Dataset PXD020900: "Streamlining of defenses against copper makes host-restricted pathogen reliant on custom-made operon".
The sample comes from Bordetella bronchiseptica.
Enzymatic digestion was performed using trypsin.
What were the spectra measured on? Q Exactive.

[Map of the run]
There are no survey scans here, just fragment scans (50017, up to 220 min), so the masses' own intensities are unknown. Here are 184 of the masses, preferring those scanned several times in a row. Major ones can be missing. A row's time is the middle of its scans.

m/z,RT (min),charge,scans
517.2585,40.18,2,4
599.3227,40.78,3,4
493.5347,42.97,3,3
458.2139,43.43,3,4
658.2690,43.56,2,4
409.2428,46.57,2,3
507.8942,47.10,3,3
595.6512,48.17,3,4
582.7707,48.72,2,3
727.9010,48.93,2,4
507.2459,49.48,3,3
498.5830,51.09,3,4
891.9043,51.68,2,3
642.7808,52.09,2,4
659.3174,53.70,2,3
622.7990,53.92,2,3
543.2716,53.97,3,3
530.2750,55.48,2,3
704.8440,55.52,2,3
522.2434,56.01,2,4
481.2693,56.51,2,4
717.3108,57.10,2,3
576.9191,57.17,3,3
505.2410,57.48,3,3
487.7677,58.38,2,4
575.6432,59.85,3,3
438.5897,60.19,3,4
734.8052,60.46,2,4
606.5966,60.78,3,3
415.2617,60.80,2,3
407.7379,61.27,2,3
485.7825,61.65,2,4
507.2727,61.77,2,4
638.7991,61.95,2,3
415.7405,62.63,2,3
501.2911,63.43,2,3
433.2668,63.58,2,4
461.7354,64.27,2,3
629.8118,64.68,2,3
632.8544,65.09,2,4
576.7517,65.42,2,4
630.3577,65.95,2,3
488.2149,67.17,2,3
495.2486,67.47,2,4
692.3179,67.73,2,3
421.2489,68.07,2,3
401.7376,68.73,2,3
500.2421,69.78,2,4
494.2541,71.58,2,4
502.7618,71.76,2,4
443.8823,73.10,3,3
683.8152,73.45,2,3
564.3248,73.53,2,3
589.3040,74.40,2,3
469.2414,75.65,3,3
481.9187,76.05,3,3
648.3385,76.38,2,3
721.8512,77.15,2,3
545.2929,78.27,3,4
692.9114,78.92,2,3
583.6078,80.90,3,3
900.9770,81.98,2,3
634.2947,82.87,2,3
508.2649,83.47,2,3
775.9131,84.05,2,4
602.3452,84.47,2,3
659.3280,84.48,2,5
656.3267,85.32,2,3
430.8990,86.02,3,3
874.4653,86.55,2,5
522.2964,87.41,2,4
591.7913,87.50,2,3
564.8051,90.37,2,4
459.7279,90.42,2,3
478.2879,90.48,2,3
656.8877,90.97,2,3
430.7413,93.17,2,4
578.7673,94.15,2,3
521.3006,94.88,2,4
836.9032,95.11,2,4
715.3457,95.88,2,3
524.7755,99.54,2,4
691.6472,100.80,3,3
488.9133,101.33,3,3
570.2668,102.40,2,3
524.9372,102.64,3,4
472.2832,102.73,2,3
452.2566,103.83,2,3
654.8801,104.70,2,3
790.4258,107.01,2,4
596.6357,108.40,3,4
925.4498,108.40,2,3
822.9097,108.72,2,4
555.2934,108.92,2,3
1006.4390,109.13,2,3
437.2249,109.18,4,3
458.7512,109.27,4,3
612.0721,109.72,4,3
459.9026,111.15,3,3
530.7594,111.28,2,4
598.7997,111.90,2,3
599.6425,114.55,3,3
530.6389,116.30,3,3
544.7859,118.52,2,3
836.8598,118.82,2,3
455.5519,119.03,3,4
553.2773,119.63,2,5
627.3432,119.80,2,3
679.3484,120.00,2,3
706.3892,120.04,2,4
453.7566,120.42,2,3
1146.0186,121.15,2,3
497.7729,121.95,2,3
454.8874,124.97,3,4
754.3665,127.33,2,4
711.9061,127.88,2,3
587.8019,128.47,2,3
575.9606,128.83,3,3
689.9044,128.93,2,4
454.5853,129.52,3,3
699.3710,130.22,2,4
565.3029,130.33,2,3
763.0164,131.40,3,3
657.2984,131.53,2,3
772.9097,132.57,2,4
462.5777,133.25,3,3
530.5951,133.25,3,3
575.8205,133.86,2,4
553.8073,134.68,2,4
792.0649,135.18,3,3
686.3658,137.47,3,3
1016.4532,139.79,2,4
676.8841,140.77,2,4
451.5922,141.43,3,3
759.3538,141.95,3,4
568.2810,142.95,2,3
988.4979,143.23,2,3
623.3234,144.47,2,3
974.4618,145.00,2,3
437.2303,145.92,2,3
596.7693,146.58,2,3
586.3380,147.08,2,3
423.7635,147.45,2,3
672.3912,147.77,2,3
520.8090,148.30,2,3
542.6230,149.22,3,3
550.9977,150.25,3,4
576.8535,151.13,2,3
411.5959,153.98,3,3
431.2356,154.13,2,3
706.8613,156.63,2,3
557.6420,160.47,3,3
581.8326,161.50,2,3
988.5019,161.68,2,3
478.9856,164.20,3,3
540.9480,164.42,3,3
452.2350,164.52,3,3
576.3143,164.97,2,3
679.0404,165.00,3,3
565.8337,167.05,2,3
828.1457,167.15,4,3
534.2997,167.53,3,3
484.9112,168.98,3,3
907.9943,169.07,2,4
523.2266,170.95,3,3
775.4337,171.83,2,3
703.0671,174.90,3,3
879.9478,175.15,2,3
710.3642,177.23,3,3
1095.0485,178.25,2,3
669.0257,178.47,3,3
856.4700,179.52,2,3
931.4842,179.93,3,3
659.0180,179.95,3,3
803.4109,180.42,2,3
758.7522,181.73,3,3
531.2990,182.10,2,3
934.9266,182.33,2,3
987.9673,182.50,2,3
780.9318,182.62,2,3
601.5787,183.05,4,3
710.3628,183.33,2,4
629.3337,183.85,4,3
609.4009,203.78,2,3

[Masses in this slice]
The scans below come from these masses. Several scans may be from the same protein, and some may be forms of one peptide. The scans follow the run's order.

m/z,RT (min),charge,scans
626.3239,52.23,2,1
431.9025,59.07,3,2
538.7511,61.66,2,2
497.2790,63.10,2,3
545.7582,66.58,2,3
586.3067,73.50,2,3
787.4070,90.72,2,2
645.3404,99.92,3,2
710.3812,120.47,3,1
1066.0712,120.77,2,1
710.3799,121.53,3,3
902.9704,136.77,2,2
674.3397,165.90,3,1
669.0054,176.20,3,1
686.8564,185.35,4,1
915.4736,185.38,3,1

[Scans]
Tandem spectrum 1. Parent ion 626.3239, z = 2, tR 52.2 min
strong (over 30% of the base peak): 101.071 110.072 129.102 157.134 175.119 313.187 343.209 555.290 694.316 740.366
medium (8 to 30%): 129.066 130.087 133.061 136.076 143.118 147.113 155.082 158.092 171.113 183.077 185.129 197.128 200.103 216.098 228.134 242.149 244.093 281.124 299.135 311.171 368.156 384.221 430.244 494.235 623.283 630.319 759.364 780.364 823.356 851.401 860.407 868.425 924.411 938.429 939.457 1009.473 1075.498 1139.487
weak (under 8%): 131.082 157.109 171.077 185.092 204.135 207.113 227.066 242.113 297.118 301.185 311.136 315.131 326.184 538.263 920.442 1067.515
Peak annotations: 175.119 y1 +R; 343.209 y3 +PA; 555.290 y5 +PD; 740.366 y7 +GQ; 868.425 y8 +Q; 939.457 y9 +A; 1067.515 y10 +Q; 185.129 b2 +AL; 313.187 b3 +Q; 384.221 b4 +A; 157.109 y1-H2O; 158.092 y1-NH3; 326.184 y3-NH3; 538.263 y5-NH3; 851.401 y8-NH3; 157.134 a2; 101.071 imm. Q
Peptide: ALQAQGQPDPAR
Confidence: 0.99

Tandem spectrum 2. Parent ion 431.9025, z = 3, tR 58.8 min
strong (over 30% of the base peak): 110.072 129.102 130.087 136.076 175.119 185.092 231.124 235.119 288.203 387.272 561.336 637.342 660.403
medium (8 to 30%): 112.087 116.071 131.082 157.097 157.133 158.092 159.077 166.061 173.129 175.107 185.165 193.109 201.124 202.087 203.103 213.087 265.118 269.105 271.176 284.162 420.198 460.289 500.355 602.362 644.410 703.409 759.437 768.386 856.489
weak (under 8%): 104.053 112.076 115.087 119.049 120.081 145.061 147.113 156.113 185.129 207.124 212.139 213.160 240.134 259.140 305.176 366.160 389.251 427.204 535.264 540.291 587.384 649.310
Peak annotations: 175.119 y1 +R; 288.203 y2 +L; 387.272 y3 +V; 500.355 y4 +L; 587.384 y5 +S; 644.410 y6 +G; 759.437 y7 +D; 856.489 y8 +P; 535.264 b5; 158.092 y1-NH3; 271.176 y2-NH3; 420.198 b4-H2O; 145.061 a2; 110.072 imm. H; 112.087 imm. R-NH3
Peptide: DGKHPDGSLVLR
Confidence: 0.99
Likely interfering peptide: YEPHMPLHDR (3+, m/z 432.21): 427.204 y3; 540.291 y4; 637.342 y5; 768.386 y6

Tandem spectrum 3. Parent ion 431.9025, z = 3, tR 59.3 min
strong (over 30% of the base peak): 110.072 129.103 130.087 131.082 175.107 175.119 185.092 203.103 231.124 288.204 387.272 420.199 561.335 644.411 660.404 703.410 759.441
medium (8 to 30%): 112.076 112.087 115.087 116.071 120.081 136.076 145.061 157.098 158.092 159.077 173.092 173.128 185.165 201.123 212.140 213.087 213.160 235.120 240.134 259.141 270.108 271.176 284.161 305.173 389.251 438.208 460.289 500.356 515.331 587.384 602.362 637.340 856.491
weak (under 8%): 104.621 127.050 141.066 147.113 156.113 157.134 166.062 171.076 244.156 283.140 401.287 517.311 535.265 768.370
The same precursor as scan 2. The peaks in common include scan 2's y1, y2, y3, y4, y5, y6, y7 and y8.
Peak annotations: 175.119 y1 +R; 288.204 y2 +L; 387.272 y3 +V; 500.356 y4 +L; 587.384 y5 +S; 644.411 y6 +G; 759.441 y7 +D; 856.491 y8 +P; 438.208 b4; 535.265 b5 +P; 158.092 y1-NH3; 271.176 y2-NH3; 283.140 b3-H2O; 420.199 b4-H2O; 145.061 a2; 270.108 internal-PDG; 110.072 imm. H; 112.087 imm. R-NH3
Peptide: DGKHPDGSLVLR
Confidence: 0.99

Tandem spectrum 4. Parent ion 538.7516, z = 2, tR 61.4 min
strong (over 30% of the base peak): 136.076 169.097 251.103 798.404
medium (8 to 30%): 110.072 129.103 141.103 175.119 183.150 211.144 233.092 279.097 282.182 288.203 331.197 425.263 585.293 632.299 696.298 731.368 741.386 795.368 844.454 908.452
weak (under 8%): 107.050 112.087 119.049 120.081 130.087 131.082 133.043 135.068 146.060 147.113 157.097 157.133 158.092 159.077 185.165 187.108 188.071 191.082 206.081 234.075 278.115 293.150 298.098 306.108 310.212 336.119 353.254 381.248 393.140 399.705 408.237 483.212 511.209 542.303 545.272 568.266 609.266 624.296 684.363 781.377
Peak annotations: 175.119 y1 +R; 288.203 y2 +L; 425.263 y3 +H; 585.293 y4 +C[Carbamidomethyl]; 293.150 y4++; 684.363 y5 +V; 741.386 y6 +G; 798.404 y7 +G; 399.705 y7++; 279.097 b2 +DY; 336.119 b3 +G; 393.140 b4 +G; 158.092 y1-NH3; 408.237 y3-NH3; 568.266 y4-NH3; 781.377 y7-NH3; 251.103 a2; 129.103 internal-GV-CO; 157.097 internal-GV; 278.115 internal-YGG; 298.098 internal-C[Carbamidomethyl]H; 110.072 imm. H; 112.087 imm. R-NH3; 133.043 imm. C(cam); 136.076 imm. Y
Peptide: DYGGVC[Carbamidomethyl]HLR
Confidence: 0.99
Likely interfering peptide: APLVSGEM[Oxidation]TR (2+, m/z 538.77): 169.097 b2; 282.182 b3; 381.248 b4; 609.266 y5; 696.298 y6; 795.368 y7; 908.452 y8

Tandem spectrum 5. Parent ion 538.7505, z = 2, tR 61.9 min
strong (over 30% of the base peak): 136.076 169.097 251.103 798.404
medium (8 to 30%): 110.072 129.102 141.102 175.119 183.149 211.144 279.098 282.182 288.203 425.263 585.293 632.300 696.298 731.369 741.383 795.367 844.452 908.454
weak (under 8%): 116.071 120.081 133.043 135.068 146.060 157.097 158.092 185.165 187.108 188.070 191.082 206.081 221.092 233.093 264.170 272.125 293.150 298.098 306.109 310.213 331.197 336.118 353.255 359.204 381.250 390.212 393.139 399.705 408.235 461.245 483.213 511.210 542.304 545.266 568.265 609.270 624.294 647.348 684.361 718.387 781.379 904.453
Same precursor as scan 4. Recurring here: that scan's y2, y3, y4, y4++, y5, y6, y7 and y7++.
Peak annotations: 175.119 y1 +R; 288.203 y2 +L; 425.263 y3 +H; 585.293 y4 +C[Carbamidomethyl]; 293.150 y4++; 684.361 y5 +V; 741.383 y6 +G; 798.404 y7 +G; 399.705 y7++; 279.098 b2 +DY; 336.118 b3 +G; 393.139 b4 +G; 158.092 y1-NH3; 408.235 y3-NH3; 568.265 y4-NH3; 781.379 y7-NH3; 251.103 a2; 129.102 internal-GV-CO; 157.097 internal-GV; 221.092 internal-YG; 298.098 internal-C[Carbamidomethyl]H; 110.072 imm. H; 133.043 imm. C(cam); 136.076 imm. Y
Peptide: DYGGVC[Carbamidomethyl]HLR
Confidence: 0.99
Likely interfering peptide: APLVSGEM[Oxidation]TR (2+, m/z 538.77): 169.097 b2; 282.182 b3; 381.250 b4; 609.270 y5; 696.298 y6; 795.367 y7; 908.454 y8

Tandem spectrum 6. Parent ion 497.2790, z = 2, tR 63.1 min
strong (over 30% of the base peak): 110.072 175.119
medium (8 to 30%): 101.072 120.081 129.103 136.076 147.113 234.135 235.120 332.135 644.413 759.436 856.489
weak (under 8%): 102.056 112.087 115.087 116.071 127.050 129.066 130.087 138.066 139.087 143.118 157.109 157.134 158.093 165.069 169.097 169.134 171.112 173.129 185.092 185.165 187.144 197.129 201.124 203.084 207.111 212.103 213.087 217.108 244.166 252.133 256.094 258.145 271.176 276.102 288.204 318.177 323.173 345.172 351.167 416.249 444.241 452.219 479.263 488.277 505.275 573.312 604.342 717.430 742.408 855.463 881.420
Relative to scan 2, the neutral mass is about 300.14 Da lighter. Shared peaks include scan 2's y1, y2, y6, y7 and y8. Shifted by that mass: scan 2's b5 to 235.120 (b2 here).
Peak annotations: 175.119 y1 +R; 288.204 y2 +L; 644.413 y6; 759.436 y7 +D; 856.489 y8 +P; 235.120 b2 +HP; 157.109 y1-H2O; 158.093 y1-NH3; 271.176 y2-NH3; 742.408 y7-NH3; 217.108 b2-H2O; 332.135 b3-H2O; 488.277 parent-H2O++; 173.129 internal-SL-CO; 185.092 internal-PD-CO; 201.124 internal-SL; 213.087 internal-PD; 258.145 internal-GSL; 110.072 imm. H; 112.087 imm. R-NH3
Peptide: HPDGSLVLR
Confidence: 0.99

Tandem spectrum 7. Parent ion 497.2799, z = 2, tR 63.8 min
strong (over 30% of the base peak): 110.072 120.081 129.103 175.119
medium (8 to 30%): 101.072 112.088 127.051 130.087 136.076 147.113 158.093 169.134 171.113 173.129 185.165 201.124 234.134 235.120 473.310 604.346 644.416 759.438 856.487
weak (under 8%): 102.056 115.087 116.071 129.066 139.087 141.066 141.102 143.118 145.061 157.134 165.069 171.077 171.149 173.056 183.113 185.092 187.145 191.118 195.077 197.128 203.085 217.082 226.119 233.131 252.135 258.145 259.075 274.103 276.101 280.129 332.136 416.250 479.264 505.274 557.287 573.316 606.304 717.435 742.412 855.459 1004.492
The same precursor as scan 6. Shared peaks include that scan's b2, y1, y6, y7 and y8.
Peak annotations: 175.119 y1 +R; 644.416 y6; 759.438 y7 +D; 856.487 y8 +P; 235.120 b2 +HP; 158.093 y1-NH3; 742.412 y7-NH3; 332.136 b3-H2O; 258.145 internal-GSL; 110.072 imm. H; 112.088 imm. R-NH3
Peptide: HPDGSLVLR
Confidence: 0.95

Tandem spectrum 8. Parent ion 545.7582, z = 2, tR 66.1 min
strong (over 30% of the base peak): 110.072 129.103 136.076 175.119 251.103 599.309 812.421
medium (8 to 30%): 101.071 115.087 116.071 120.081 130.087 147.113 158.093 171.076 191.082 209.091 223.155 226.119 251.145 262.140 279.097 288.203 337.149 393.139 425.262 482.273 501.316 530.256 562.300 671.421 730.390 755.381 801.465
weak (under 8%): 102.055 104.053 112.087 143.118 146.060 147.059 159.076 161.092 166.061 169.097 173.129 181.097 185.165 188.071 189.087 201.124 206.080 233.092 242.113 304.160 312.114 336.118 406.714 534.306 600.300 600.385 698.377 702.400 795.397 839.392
Relative to scan 4, the neutral mass is about 14.01 Da heavier. Recurring here: that scan's b2, b3, b4, y1, y2 and y3. Moved by the same mass, divided by the ion's charge: scan 4's y4 to 599.309, y5 to 698.377, y7 to 812.421, y7++ to 406.714.
Peak annotations: 175.119 y1 +R; 288.203 y2 +L; 425.262 y3 +H; 599.309 y4 +C[Propionamide]; 698.377 y5 +V; 812.421 y7 +GG; 406.714 y7++; 279.097 b2 +DY; 336.118 b3 +G; 393.139 b4 +G; 158.093 y1-NH3; 795.397 y7-NH3; 251.103 a2; 312.114 internal-C[Propionamide]H; 110.072 imm. H; 112.087 imm. R-NH3; 136.076 imm. Y
Peptide: DYGGVC[Propionamide]HLR
Confidence: 0.90

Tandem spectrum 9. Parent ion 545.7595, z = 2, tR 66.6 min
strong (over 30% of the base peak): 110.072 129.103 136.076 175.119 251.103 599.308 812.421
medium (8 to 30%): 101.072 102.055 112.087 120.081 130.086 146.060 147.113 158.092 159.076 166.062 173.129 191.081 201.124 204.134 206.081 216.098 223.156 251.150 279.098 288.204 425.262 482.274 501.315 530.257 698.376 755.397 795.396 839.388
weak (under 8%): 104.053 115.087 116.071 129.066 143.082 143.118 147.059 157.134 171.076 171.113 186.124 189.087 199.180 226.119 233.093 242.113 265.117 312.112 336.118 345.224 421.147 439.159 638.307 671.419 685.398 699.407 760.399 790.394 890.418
Same precursor as scan 8. Recurring here: scan 8's b2, b3, y1, y2, y3, y4, y5 and y7.
Peak annotations: 175.119 y1 +R; 288.204 y2 +L; 425.262 y3 +H; 599.308 y4 +C[Propionamide]; 698.376 y5 +V; 755.397 y6 +G; 812.421 y7 +G; 279.098 b2 +DY; 336.118 b3 +G; 158.092 y1-NH3; 795.396 y7-NH3; 251.103 a2; 223.156 internal-HL-CO; 251.150 internal-HL; 312.112 internal-C[Propionamide]H; 110.072 imm. H; 112.087 imm. R-NH3; 136.076 imm. Y
Peptide: DYGGVC[Propionamide]HLR
Confidence: 0.90

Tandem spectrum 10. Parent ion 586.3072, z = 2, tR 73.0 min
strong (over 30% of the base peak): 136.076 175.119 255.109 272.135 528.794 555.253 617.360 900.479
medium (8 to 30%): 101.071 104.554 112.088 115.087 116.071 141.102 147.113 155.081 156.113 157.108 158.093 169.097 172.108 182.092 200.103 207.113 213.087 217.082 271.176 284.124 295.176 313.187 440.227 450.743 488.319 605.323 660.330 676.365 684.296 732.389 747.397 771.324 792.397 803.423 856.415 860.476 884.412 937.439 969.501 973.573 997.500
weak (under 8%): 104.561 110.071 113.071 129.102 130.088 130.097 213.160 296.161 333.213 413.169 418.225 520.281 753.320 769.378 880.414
Peak annotations: 175.119 y1 +R; 488.319 y4 +SLL; 617.360 y5 +E; 732.389 y6 +D; 803.423 y7 +A; 900.479 y8 +P; 450.743 y8++; 528.794 y9++ +R; 272.135 b2 +DR; 440.227 b4 +PA; 555.253 b5 +D; 684.296 b6 +E; 771.324 b7 +S; 884.412 b8 +L; 997.500 b9 +L; 157.108 y1-H2O; 158.093 y1-NH3; 271.176 y2-NH3; 520.281 y9-NH3++; 255.109 b2-NH3; 753.320 b7-H2O; 856.415 a8; 969.501 a9; 141.102 internal-PA-CO; 169.097 internal-PA; 217.082 internal-ES; 284.124 internal-PAD; 413.169 internal-PADE; 112.088 imm. R-NH3
Peptide: DRPADESLLR
Confidence: 0.99

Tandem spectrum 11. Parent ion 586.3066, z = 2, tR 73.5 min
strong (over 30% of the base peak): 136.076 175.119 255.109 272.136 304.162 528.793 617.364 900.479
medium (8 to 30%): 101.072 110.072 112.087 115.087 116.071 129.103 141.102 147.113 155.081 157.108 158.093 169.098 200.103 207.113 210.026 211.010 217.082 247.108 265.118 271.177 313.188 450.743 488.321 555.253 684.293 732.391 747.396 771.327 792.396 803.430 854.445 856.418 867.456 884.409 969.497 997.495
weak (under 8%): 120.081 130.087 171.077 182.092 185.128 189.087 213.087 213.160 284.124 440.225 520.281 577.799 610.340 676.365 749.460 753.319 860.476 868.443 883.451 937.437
The same precursor as scan 10. Recurring here: scan 10's y1, y4, y5, y6, y7, y8, y8++ and y9++.
Peak annotations: 175.119 y1 +R; 488.321 y4 +SLL; 617.364 y5 +E; 732.391 y6 +D; 803.430 y7 +A; 900.479 y8 +P; 450.743 y8++; 528.793 y9++ +R; 272.136 b2 +DR; 440.225 b4 +PA; 555.253 b5 +D; 684.293 b6 +E; 771.327 b7 +S; 884.409 b8 +L; 997.495 b9 +L; 157.108 y1-H2O; 158.093 y1-NH3; 271.177 y2-NH3; 883.451 y8-NH3; 520.281 y9-NH3++; 255.109 b2-NH3; 753.319 b7-H2O; 856.418 a8; 969.497 a9; 577.799 parent-NH3++; 141.102 internal-PA-CO; 169.098 internal-PA; 189.087 internal-ES-CO; 217.082 internal-ES; 284.124 internal-PAD; 112.087 imm. R-NH3
Peptide: DRPADESLLR
Confidence: 0.99

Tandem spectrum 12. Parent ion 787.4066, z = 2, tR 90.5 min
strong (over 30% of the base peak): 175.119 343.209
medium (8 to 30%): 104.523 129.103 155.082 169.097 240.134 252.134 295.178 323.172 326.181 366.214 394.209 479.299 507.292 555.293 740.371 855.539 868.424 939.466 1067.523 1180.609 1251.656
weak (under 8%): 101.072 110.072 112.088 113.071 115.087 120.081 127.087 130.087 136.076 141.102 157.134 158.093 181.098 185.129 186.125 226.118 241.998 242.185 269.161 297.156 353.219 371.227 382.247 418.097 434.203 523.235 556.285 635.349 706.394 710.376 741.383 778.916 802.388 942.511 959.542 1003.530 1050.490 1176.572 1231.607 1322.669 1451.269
Against scan 1, this peptide measures about 322.17 Da heavier. Recurring here: scan 1's y1, y3, y5, y7, y8, y9 and y10. Shifted by that mass: scan 1's b2 to 507.292 (b6 here), b3 to 635.349 (b7 here), b4 to 706.394 (b8 here).
Peak annotations: 175.119 y1 +R; 343.209 y3 +PA; 555.293 y5 +PD; 740.371 y7 +GQ; 868.424 y8 +Q; 939.466 y9 +A; 1067.523 y10 +Q; 1180.609 y11 +L; 1251.656 y12 +A; 710.376 y14++ +PA; 155.082 b2 +PG; 252.134 b3 +P; 323.172 b4 +A; 394.209 b5 +A; 507.292 b6 +L; 635.349 b7 +Q; 706.394 b8 +A; 1231.607 b13; 158.093 y1-NH3; 326.181 y3-NH3; 1050.490 y10-NH3; 127.087 a2; 295.178 a4; 366.214 a5; 479.299 a6; 141.102 internal-PA-CO; 157.134 internal-AL-CO; 169.097 internal-PA; 185.129 internal-AL; 226.118 internal-QP; 240.134 internal-PAA; 297.156 internal-GPAA; 353.219 internal-PAAL; 101.072 imm. Q; 112.088 imm. R-NH3
Peptide: PGPAALQAQGQPDPAR
Confidence: 0.99

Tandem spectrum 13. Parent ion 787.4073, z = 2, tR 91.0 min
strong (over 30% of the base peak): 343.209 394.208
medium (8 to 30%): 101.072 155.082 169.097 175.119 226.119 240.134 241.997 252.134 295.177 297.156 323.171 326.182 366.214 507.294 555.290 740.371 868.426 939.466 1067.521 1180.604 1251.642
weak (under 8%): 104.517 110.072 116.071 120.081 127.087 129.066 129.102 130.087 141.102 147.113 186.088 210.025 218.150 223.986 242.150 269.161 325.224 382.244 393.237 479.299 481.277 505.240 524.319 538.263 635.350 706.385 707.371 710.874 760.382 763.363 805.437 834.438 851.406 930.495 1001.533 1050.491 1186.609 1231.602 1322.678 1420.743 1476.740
The same precursor as scan 12. The peaks in common include scan 12's y3, y5, y7, y8, y9, y10, y11 and y12.
Peak annotations: 175.119 y1 +R; 343.209 y3 +PA; 555.290 y5 +PD; 740.371 y7 +GQ; 868.426 y8 +Q; 939.466 y9 +A; 1067.521 y10 +Q; 1180.604 y11 +L; 1251.642 y12 +A; 1322.678 y13 +A; 1476.740 y15 +GP; 155.082 b2 +PG; 252.134 b3 +P; 323.171 b4 +A; 394.208 b5 +A; 507.294 b6 +L; 635.350 b7 +Q; 706.385 b8 +A; 834.438 b9 +Q; 1231.602 b13; 326.182 y3-NH3; 538.263 y5-NH3; 851.406 y8-NH3; 1050.491 y10-NH3; 127.087 a2; 295.177 a4; 366.214 a5; 479.299 a6; 141.102 internal-PA-CO; 169.097 internal-PA; 186.088 internal-QG; 226.119 internal-QP; 240.134 internal-PAA; 242.150 internal-LQ; 297.156 internal-GPAA; 481.277 internal-PAALQ; 101.072 imm. Q
Peptide: PGPAALQAQGQPDPAR
Confidence: 0.99

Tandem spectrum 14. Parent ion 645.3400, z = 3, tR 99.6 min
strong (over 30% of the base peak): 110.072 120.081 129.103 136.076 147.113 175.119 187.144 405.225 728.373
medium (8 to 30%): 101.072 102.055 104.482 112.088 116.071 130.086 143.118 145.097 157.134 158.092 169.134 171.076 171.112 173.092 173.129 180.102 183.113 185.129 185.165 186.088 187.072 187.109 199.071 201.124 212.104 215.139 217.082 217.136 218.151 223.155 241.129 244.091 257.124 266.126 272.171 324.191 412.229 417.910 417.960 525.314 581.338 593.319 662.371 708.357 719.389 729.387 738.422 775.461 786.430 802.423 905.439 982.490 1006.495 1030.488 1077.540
Peak annotations: 147.113 y1 +K; 218.151 y2 +A; 412.229 y4 +GH; 525.314 y5 +I; 662.371 y6 +H; 775.461 y7 +L; 405.225 b3 +TRF; 728.373 b6 +PPE; 129.103 y1-H2O; 130.086 y1-NH3; 201.124 y2-NH3; 708.357 y13-NH3++; 241.129 b2-NH3; 266.126 internal-GHA; 102.055 imm. E; 110.072 imm. H; 112.088 imm. R-NH3; 120.081 imm. F; 136.076 imm. Y
Peptide: TRFPPEPNGYLHIGHAK
Confidence: 0.99

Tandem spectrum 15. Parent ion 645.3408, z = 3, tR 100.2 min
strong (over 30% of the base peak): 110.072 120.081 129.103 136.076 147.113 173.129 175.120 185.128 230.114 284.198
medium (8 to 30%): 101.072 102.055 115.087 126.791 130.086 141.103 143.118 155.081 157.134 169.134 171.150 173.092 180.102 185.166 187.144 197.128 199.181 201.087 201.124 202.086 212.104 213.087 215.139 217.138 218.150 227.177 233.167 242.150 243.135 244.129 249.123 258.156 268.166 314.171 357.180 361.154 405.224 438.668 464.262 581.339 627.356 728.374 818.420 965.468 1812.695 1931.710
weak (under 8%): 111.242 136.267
The same precursor as scan 14. Recurring here: that scan's b3, b6, y1 and y2.
Peak annotations: 147.113 y1 +K; 218.150 y2 +A; 258.156 b2 +TR; 405.224 b3 +F; 728.374 b6 +PPE; 129.103 y1-H2O; 130.086 y1-NH3; 201.124 y2-NH3; 102.055 imm. E; 110.072 imm. H; 120.081 imm. F; 136.076 imm. Y
Peptide: TRFPPEPNGYLHIGHAK
Confidence: 0.90

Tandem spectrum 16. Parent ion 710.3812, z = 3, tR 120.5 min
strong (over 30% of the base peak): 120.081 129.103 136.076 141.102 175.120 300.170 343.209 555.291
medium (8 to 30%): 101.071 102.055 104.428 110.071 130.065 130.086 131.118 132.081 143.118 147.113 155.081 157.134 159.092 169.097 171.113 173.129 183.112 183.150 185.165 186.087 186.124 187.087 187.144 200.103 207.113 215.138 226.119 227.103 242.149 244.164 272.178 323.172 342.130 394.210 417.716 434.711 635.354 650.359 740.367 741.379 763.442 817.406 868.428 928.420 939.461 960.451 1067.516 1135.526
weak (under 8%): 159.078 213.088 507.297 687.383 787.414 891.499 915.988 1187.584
Against scan 13, this peptide measures about 555.32 Da heavier. Shared peaks include scan 13's y1, y3, y5, y7, y8, y9 and y10.
Peak annotations: 175.120 y1 +R; 343.209 y3 +PA; 555.291 y5 +PD; 740.367 y7 +GQ; 868.428 y8 +Q; 434.711 y8++; 939.461 y9 +A; 1067.516 y10 +Q; 787.414 y16++; 300.170 b2 +LW; 635.354 b6-H2O; 272.178 a2; 226.119 internal-GPA; 323.172 internal-PGPA; 394.210 internal-PGPAA; 101.071 imm. Q; 159.092 imm. W
Peptide: LWAGKPGPAALQAQGQPDPAR
Confidence: 0.90

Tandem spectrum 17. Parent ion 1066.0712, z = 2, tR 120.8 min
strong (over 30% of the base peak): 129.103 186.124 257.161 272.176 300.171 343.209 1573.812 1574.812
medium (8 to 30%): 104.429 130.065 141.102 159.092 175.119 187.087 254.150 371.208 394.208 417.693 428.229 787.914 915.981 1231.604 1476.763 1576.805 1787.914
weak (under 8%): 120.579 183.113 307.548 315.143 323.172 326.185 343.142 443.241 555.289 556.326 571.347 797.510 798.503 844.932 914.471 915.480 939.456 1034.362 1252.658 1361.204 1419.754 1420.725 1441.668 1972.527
Peak annotations: 175.119 y1 +R; 343.209 y3 +PA; 555.289 y5 +PD; 939.456 y9; 1476.763 y15; 1573.812 y16 +P; 915.480 y19++ +AGK; 300.171 b2 +LW; 371.208 b3 +A; 428.229 b4 +G; 556.326 b5 +K; 326.185 y3-NH3; 272.176 a2; 186.124 internal-GK; 257.161 internal-AGK; 315.143 internal-WAG; 323.172 internal-PGPA; 394.208 internal-PGPAA; 443.241 internal-WAGK; 159.092 imm. W; 915.981 y19++ iso1; 1574.812 y16 iso1
Peptide: LWAGKPGPAALQAQGQPDPAR via the M+2 peak
Confidence: 0.98

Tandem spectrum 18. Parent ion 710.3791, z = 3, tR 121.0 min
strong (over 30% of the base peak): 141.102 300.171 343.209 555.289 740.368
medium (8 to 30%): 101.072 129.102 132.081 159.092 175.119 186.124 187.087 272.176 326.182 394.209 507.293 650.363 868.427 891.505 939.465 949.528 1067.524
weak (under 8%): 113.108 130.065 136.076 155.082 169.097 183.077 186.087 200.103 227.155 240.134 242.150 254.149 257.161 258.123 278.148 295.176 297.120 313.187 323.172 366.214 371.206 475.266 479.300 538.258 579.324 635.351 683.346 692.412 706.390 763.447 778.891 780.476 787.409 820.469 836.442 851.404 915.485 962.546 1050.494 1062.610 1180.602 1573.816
Same precursor as scan 16. The peaks in common include scan 16's y1, y3, y5, y7, y8, y9, y10 and y16++.
Peak annotations: 175.119 y1 +R; 343.209 y3 +PA; 555.289 y5 +PD; 278.148 y5++; 683.346 y6 +Q; 740.368 y7 +G; 868.427 y8 +Q; 939.465 y9 +A; 1067.524 y10 +Q; 1180.602 y11 +L; 1573.816 y16; 787.409 y16++; 915.485 y19++ +AGK; 300.171 b2 +LW; 371.206 b3 +A; 949.528 b10; 475.266 b10++; 1062.610 b11 +L; 326.182 y3-NH3; 538.258 y5-NH3; 851.404 y8-NH3; 1050.494 y10-NH3; 778.891 y16-NH3++; 272.176 a2; 141.102 internal-PA-CO; 155.082 internal-PG; 169.097 internal-PA; 186.087 internal-QG; 186.124 internal-GK; 200.103 internal-QA; 240.134 internal-PAA; 242.150 internal-LQ; 257.161 internal-AGK; 258.123 internal-WA; 313.187 internal-ALQ; 323.172 internal-PGPA; 394.209 internal-PGPAA; 507.293 internal-PGPAAL; 101.072 imm. Q; 159.092 imm. W
Peptide: LWAGKPGPAALQAQGQPDPAR
Confidence: 0.99

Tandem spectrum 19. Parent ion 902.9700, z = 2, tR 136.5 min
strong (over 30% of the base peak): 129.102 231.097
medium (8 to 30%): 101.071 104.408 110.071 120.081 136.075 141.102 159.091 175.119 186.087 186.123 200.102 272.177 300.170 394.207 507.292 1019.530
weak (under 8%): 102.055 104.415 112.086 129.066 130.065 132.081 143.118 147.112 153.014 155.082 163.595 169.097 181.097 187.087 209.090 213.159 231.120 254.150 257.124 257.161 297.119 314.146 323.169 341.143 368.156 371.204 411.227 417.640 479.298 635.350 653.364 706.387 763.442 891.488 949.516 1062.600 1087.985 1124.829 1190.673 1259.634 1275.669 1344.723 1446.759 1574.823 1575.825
Compared with scan 18, the neutral mass is about 324.19 Da lighter. Recurring here: scan 18's b2, b3, b10 and b11. Shifted by that mass: scan 18's y5 to 231.097 (y2 here).
Peak annotations: 231.097 y2 +PD; 300.170 b2 +LW; 371.204 b3 +A; 653.364 b6 +GKP; 949.516 b10; 1062.600 b11 +L; 1190.673 b12 +Q; 1446.759 b15 +AQG; 1574.823 b16 +Q; 341.143 y3-H2O; 635.350 b6-H2O; 272.177 a2; 257.124 internal-AQG; 323.169 internal-PGPA; 394.207 internal-PGPAA; 507.292 internal-PGPAAL; 101.071 imm. Q; 159.091 imm. W; 1575.825 b16 iso1
Peptide: LWAGKPGPAALQAQGQPD
Confidence: 0.85

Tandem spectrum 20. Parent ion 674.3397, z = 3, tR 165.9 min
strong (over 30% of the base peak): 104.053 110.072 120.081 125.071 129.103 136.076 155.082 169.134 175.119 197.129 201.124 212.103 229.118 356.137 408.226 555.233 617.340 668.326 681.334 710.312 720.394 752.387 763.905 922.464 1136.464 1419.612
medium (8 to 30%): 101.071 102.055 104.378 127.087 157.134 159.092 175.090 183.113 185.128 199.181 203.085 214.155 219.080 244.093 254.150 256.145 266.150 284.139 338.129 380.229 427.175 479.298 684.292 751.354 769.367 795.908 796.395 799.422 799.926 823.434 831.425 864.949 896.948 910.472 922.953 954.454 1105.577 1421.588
Peak annotations: 175.119 y1 +R; 681.334 y5; 752.387 y12++; 795.908 y13++ +S; 831.425 y14++ +A; 896.948 y15++ +M; 954.454 y16++ +D; 229.118 b2 +ID; 617.340 y5-CH4SO; 720.394 y12-CH4SO++; 763.905 y13-CH4SO++; 799.422 y14-CH4SO++; 864.949 y15-CH4SO++; 922.464 y16-CH4SO++; 201.124 a2; 668.326 parent-H2O+++; 104.053 imm. M; 136.076 imm. Y; 799.926 y14-CH4SO++ iso1
Peptide: IDMASPNINLRDPVM[Oxidation]YR
Confidence: 0.90

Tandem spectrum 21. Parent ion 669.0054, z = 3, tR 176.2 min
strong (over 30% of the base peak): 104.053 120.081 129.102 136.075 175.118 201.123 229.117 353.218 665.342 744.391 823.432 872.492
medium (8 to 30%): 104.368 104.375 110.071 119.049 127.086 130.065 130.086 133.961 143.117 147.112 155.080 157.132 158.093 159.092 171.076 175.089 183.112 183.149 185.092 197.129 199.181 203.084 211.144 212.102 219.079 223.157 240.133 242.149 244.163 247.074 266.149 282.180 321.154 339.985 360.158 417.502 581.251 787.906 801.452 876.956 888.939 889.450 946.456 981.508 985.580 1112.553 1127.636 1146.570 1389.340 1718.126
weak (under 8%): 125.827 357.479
Relative to scan 20, the neutral mass is about 16.00 Da lighter. The peaks in common include that scan's b2 and y1. Shifted by that mass, divided by the ion's charge: scan 20's y5 to 665.342, y12++ to 744.391, y13++ to 787.906, y14++ to 823.432, y15++ to 888.939.
Peak annotations: 175.118 y1 +R; 665.342 y5; 744.391 y12++; 787.906 y13++ +S; 823.432 y14++ +A; 888.939 y15++ +M; 946.456 y16++ +D; 229.117 b2 +ID; 360.158 b3 +M; 158.093 y1-NH3; 321.154 y2-NH3; 1146.570 y9-NH3; 201.123 a2; 104.053 imm. M; 136.075 imm. Y
Peptide: IDMASPNINLRDPVMYR
Confidence: 0.90

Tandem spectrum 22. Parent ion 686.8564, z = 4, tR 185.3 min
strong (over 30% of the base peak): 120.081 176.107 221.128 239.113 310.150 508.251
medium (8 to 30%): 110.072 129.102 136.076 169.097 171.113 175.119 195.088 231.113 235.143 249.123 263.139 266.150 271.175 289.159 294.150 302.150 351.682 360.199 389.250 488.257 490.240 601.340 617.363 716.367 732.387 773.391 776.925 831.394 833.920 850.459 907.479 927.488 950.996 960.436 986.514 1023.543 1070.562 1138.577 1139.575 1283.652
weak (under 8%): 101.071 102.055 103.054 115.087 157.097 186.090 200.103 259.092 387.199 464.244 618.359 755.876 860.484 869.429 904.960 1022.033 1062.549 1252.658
Peak annotations: 175.119 y1 +R; 289.159 y2 +N; 360.199 y3 +A; 488.257 y4 +Q; 601.340 y5 +L; 716.367 y6 +D; 831.394 y7 +D; 960.436 y8 +E; 1283.652 y11 +PII; 776.925 y13++ +LR; 850.459 y14++ +F; 907.479 y15++ +N; 950.996 y16++ +S; 986.514 y17++ +A; 1022.033 y18++ +A; 1070.562 y19++ +P; 239.113 b2 +TH; 310.150 b3 +A; 508.251 b5 +PT; 351.682 b7++ +PP; 773.391 b8 +A; 387.199 b8++; 490.240 b5-H2O; 294.150 b6-H2O++; 169.097 internal-AP; 200.103 internal-QA; 266.150 internal-PPA; 101.071 imm. Q; 102.055 imm. E; 110.072 imm. H; 120.081 imm. F
Peptide: THAPTPPAASNFLRPIIEDDLQANR
Confidence: 0.99
Likely interfering peptide: FTAAGVEEIDYKDLDTLR (3+, m/z 686.01): 249.123 b2; 389.250 y3; 617.363 y5; 732.387 y6; 860.484 y7; 1023.543 y8; 1138.577 y9

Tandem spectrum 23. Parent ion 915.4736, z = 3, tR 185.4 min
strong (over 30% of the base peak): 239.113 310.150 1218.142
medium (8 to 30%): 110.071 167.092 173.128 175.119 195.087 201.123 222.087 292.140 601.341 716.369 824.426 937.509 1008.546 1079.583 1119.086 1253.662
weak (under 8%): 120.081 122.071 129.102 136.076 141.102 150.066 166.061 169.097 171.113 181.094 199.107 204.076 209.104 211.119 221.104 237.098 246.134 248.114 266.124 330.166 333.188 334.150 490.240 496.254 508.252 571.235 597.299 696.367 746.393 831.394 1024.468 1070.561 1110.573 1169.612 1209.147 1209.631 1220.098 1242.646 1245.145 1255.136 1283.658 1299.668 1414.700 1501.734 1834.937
The same neutral mass as scan 22, at another charge and at about the same time. Recurring here: scan 22's b3, b5, y1, y5, y6, y7, y11 and y19++.
Peak annotations: 175.119 y1 +R; 601.341 y5; 716.369 y6 +D; 831.394 y7 +D; 1283.658 y11; 1070.561 y19++; 1119.086 y20++ +P; 1169.612 y21++ +T; 1218.142 y22++ +P; 1253.662 y23++ +A; 239.113 b2 +TH; 310.150 b3 +A; 508.252 b5 +PT; 1110.573 y20-NH3++; 1209.631 y22-NH3++; 1245.145 y23-NH3++; 221.104 b2-H2O; 292.140 b3-H2O; 490.240 b5-H2O; 211.119 a2; 141.102 internal-AP-CO; 169.097 internal-AP; 171.113 internal-PT-CO; 199.107 internal-PT; 209.104 internal-HA; 110.071 imm. H; 120.081 imm. F
Peptide: THAPTPPAASNFLRPIIEDDLQANR
Confidence: 0.90

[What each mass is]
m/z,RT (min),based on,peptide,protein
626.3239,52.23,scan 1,ALQAQGQPDPAR,glnS
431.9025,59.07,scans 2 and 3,DGKHPDGSLVLR,glnS
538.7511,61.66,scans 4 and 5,DYGGVC[Carbamidomethyl]HLR,glnS
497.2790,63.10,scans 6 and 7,HPDGSLVLR,glnS
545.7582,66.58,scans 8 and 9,DYGGVC[Propionamide]HLR,glnS
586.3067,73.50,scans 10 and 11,DRPADESLLR,glnS
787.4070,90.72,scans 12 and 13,PGPAALQAQGQPDPAR,glnS
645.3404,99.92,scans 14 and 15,TRFPPEPNGYLHIGHAK,glnS
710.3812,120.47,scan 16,LWAGKPGPAALQAQGQPDPAR,glnS
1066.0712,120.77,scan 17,LWAGKPGPAALQAQGQPDPAR via the M+2 peak,glnS
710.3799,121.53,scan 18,LWAGKPGPAALQAQGQPDPAR,glnS
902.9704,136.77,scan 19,LWAGKPGPAALQAQGQPD,glnS
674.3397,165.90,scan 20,IDMASPNINLRDPVM[Oxidation]YR,glnS
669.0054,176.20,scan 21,IDMASPNINLRDPVMYR,glnS
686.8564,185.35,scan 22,THAPTPPAASNFLRPIIEDDLQANR,glnS
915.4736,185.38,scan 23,THAPTPPAASNFLRPIIEDDLQANR,glnS

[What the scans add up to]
- Scans 1, 2, 3, 4, 5, 6, 7, 8, 9, 10, 11, 12, 13, 14, 15, 16, 17, 18, 19, 20, 21, 22 and 23: 11 peptides of Glutamine--tRNA ligase (glnS, Q7WGA6). These scans cover residues 2-26, 31-51, 54-70, 81-89, 176-185, 191-202 and 205-221 of its 587 residues.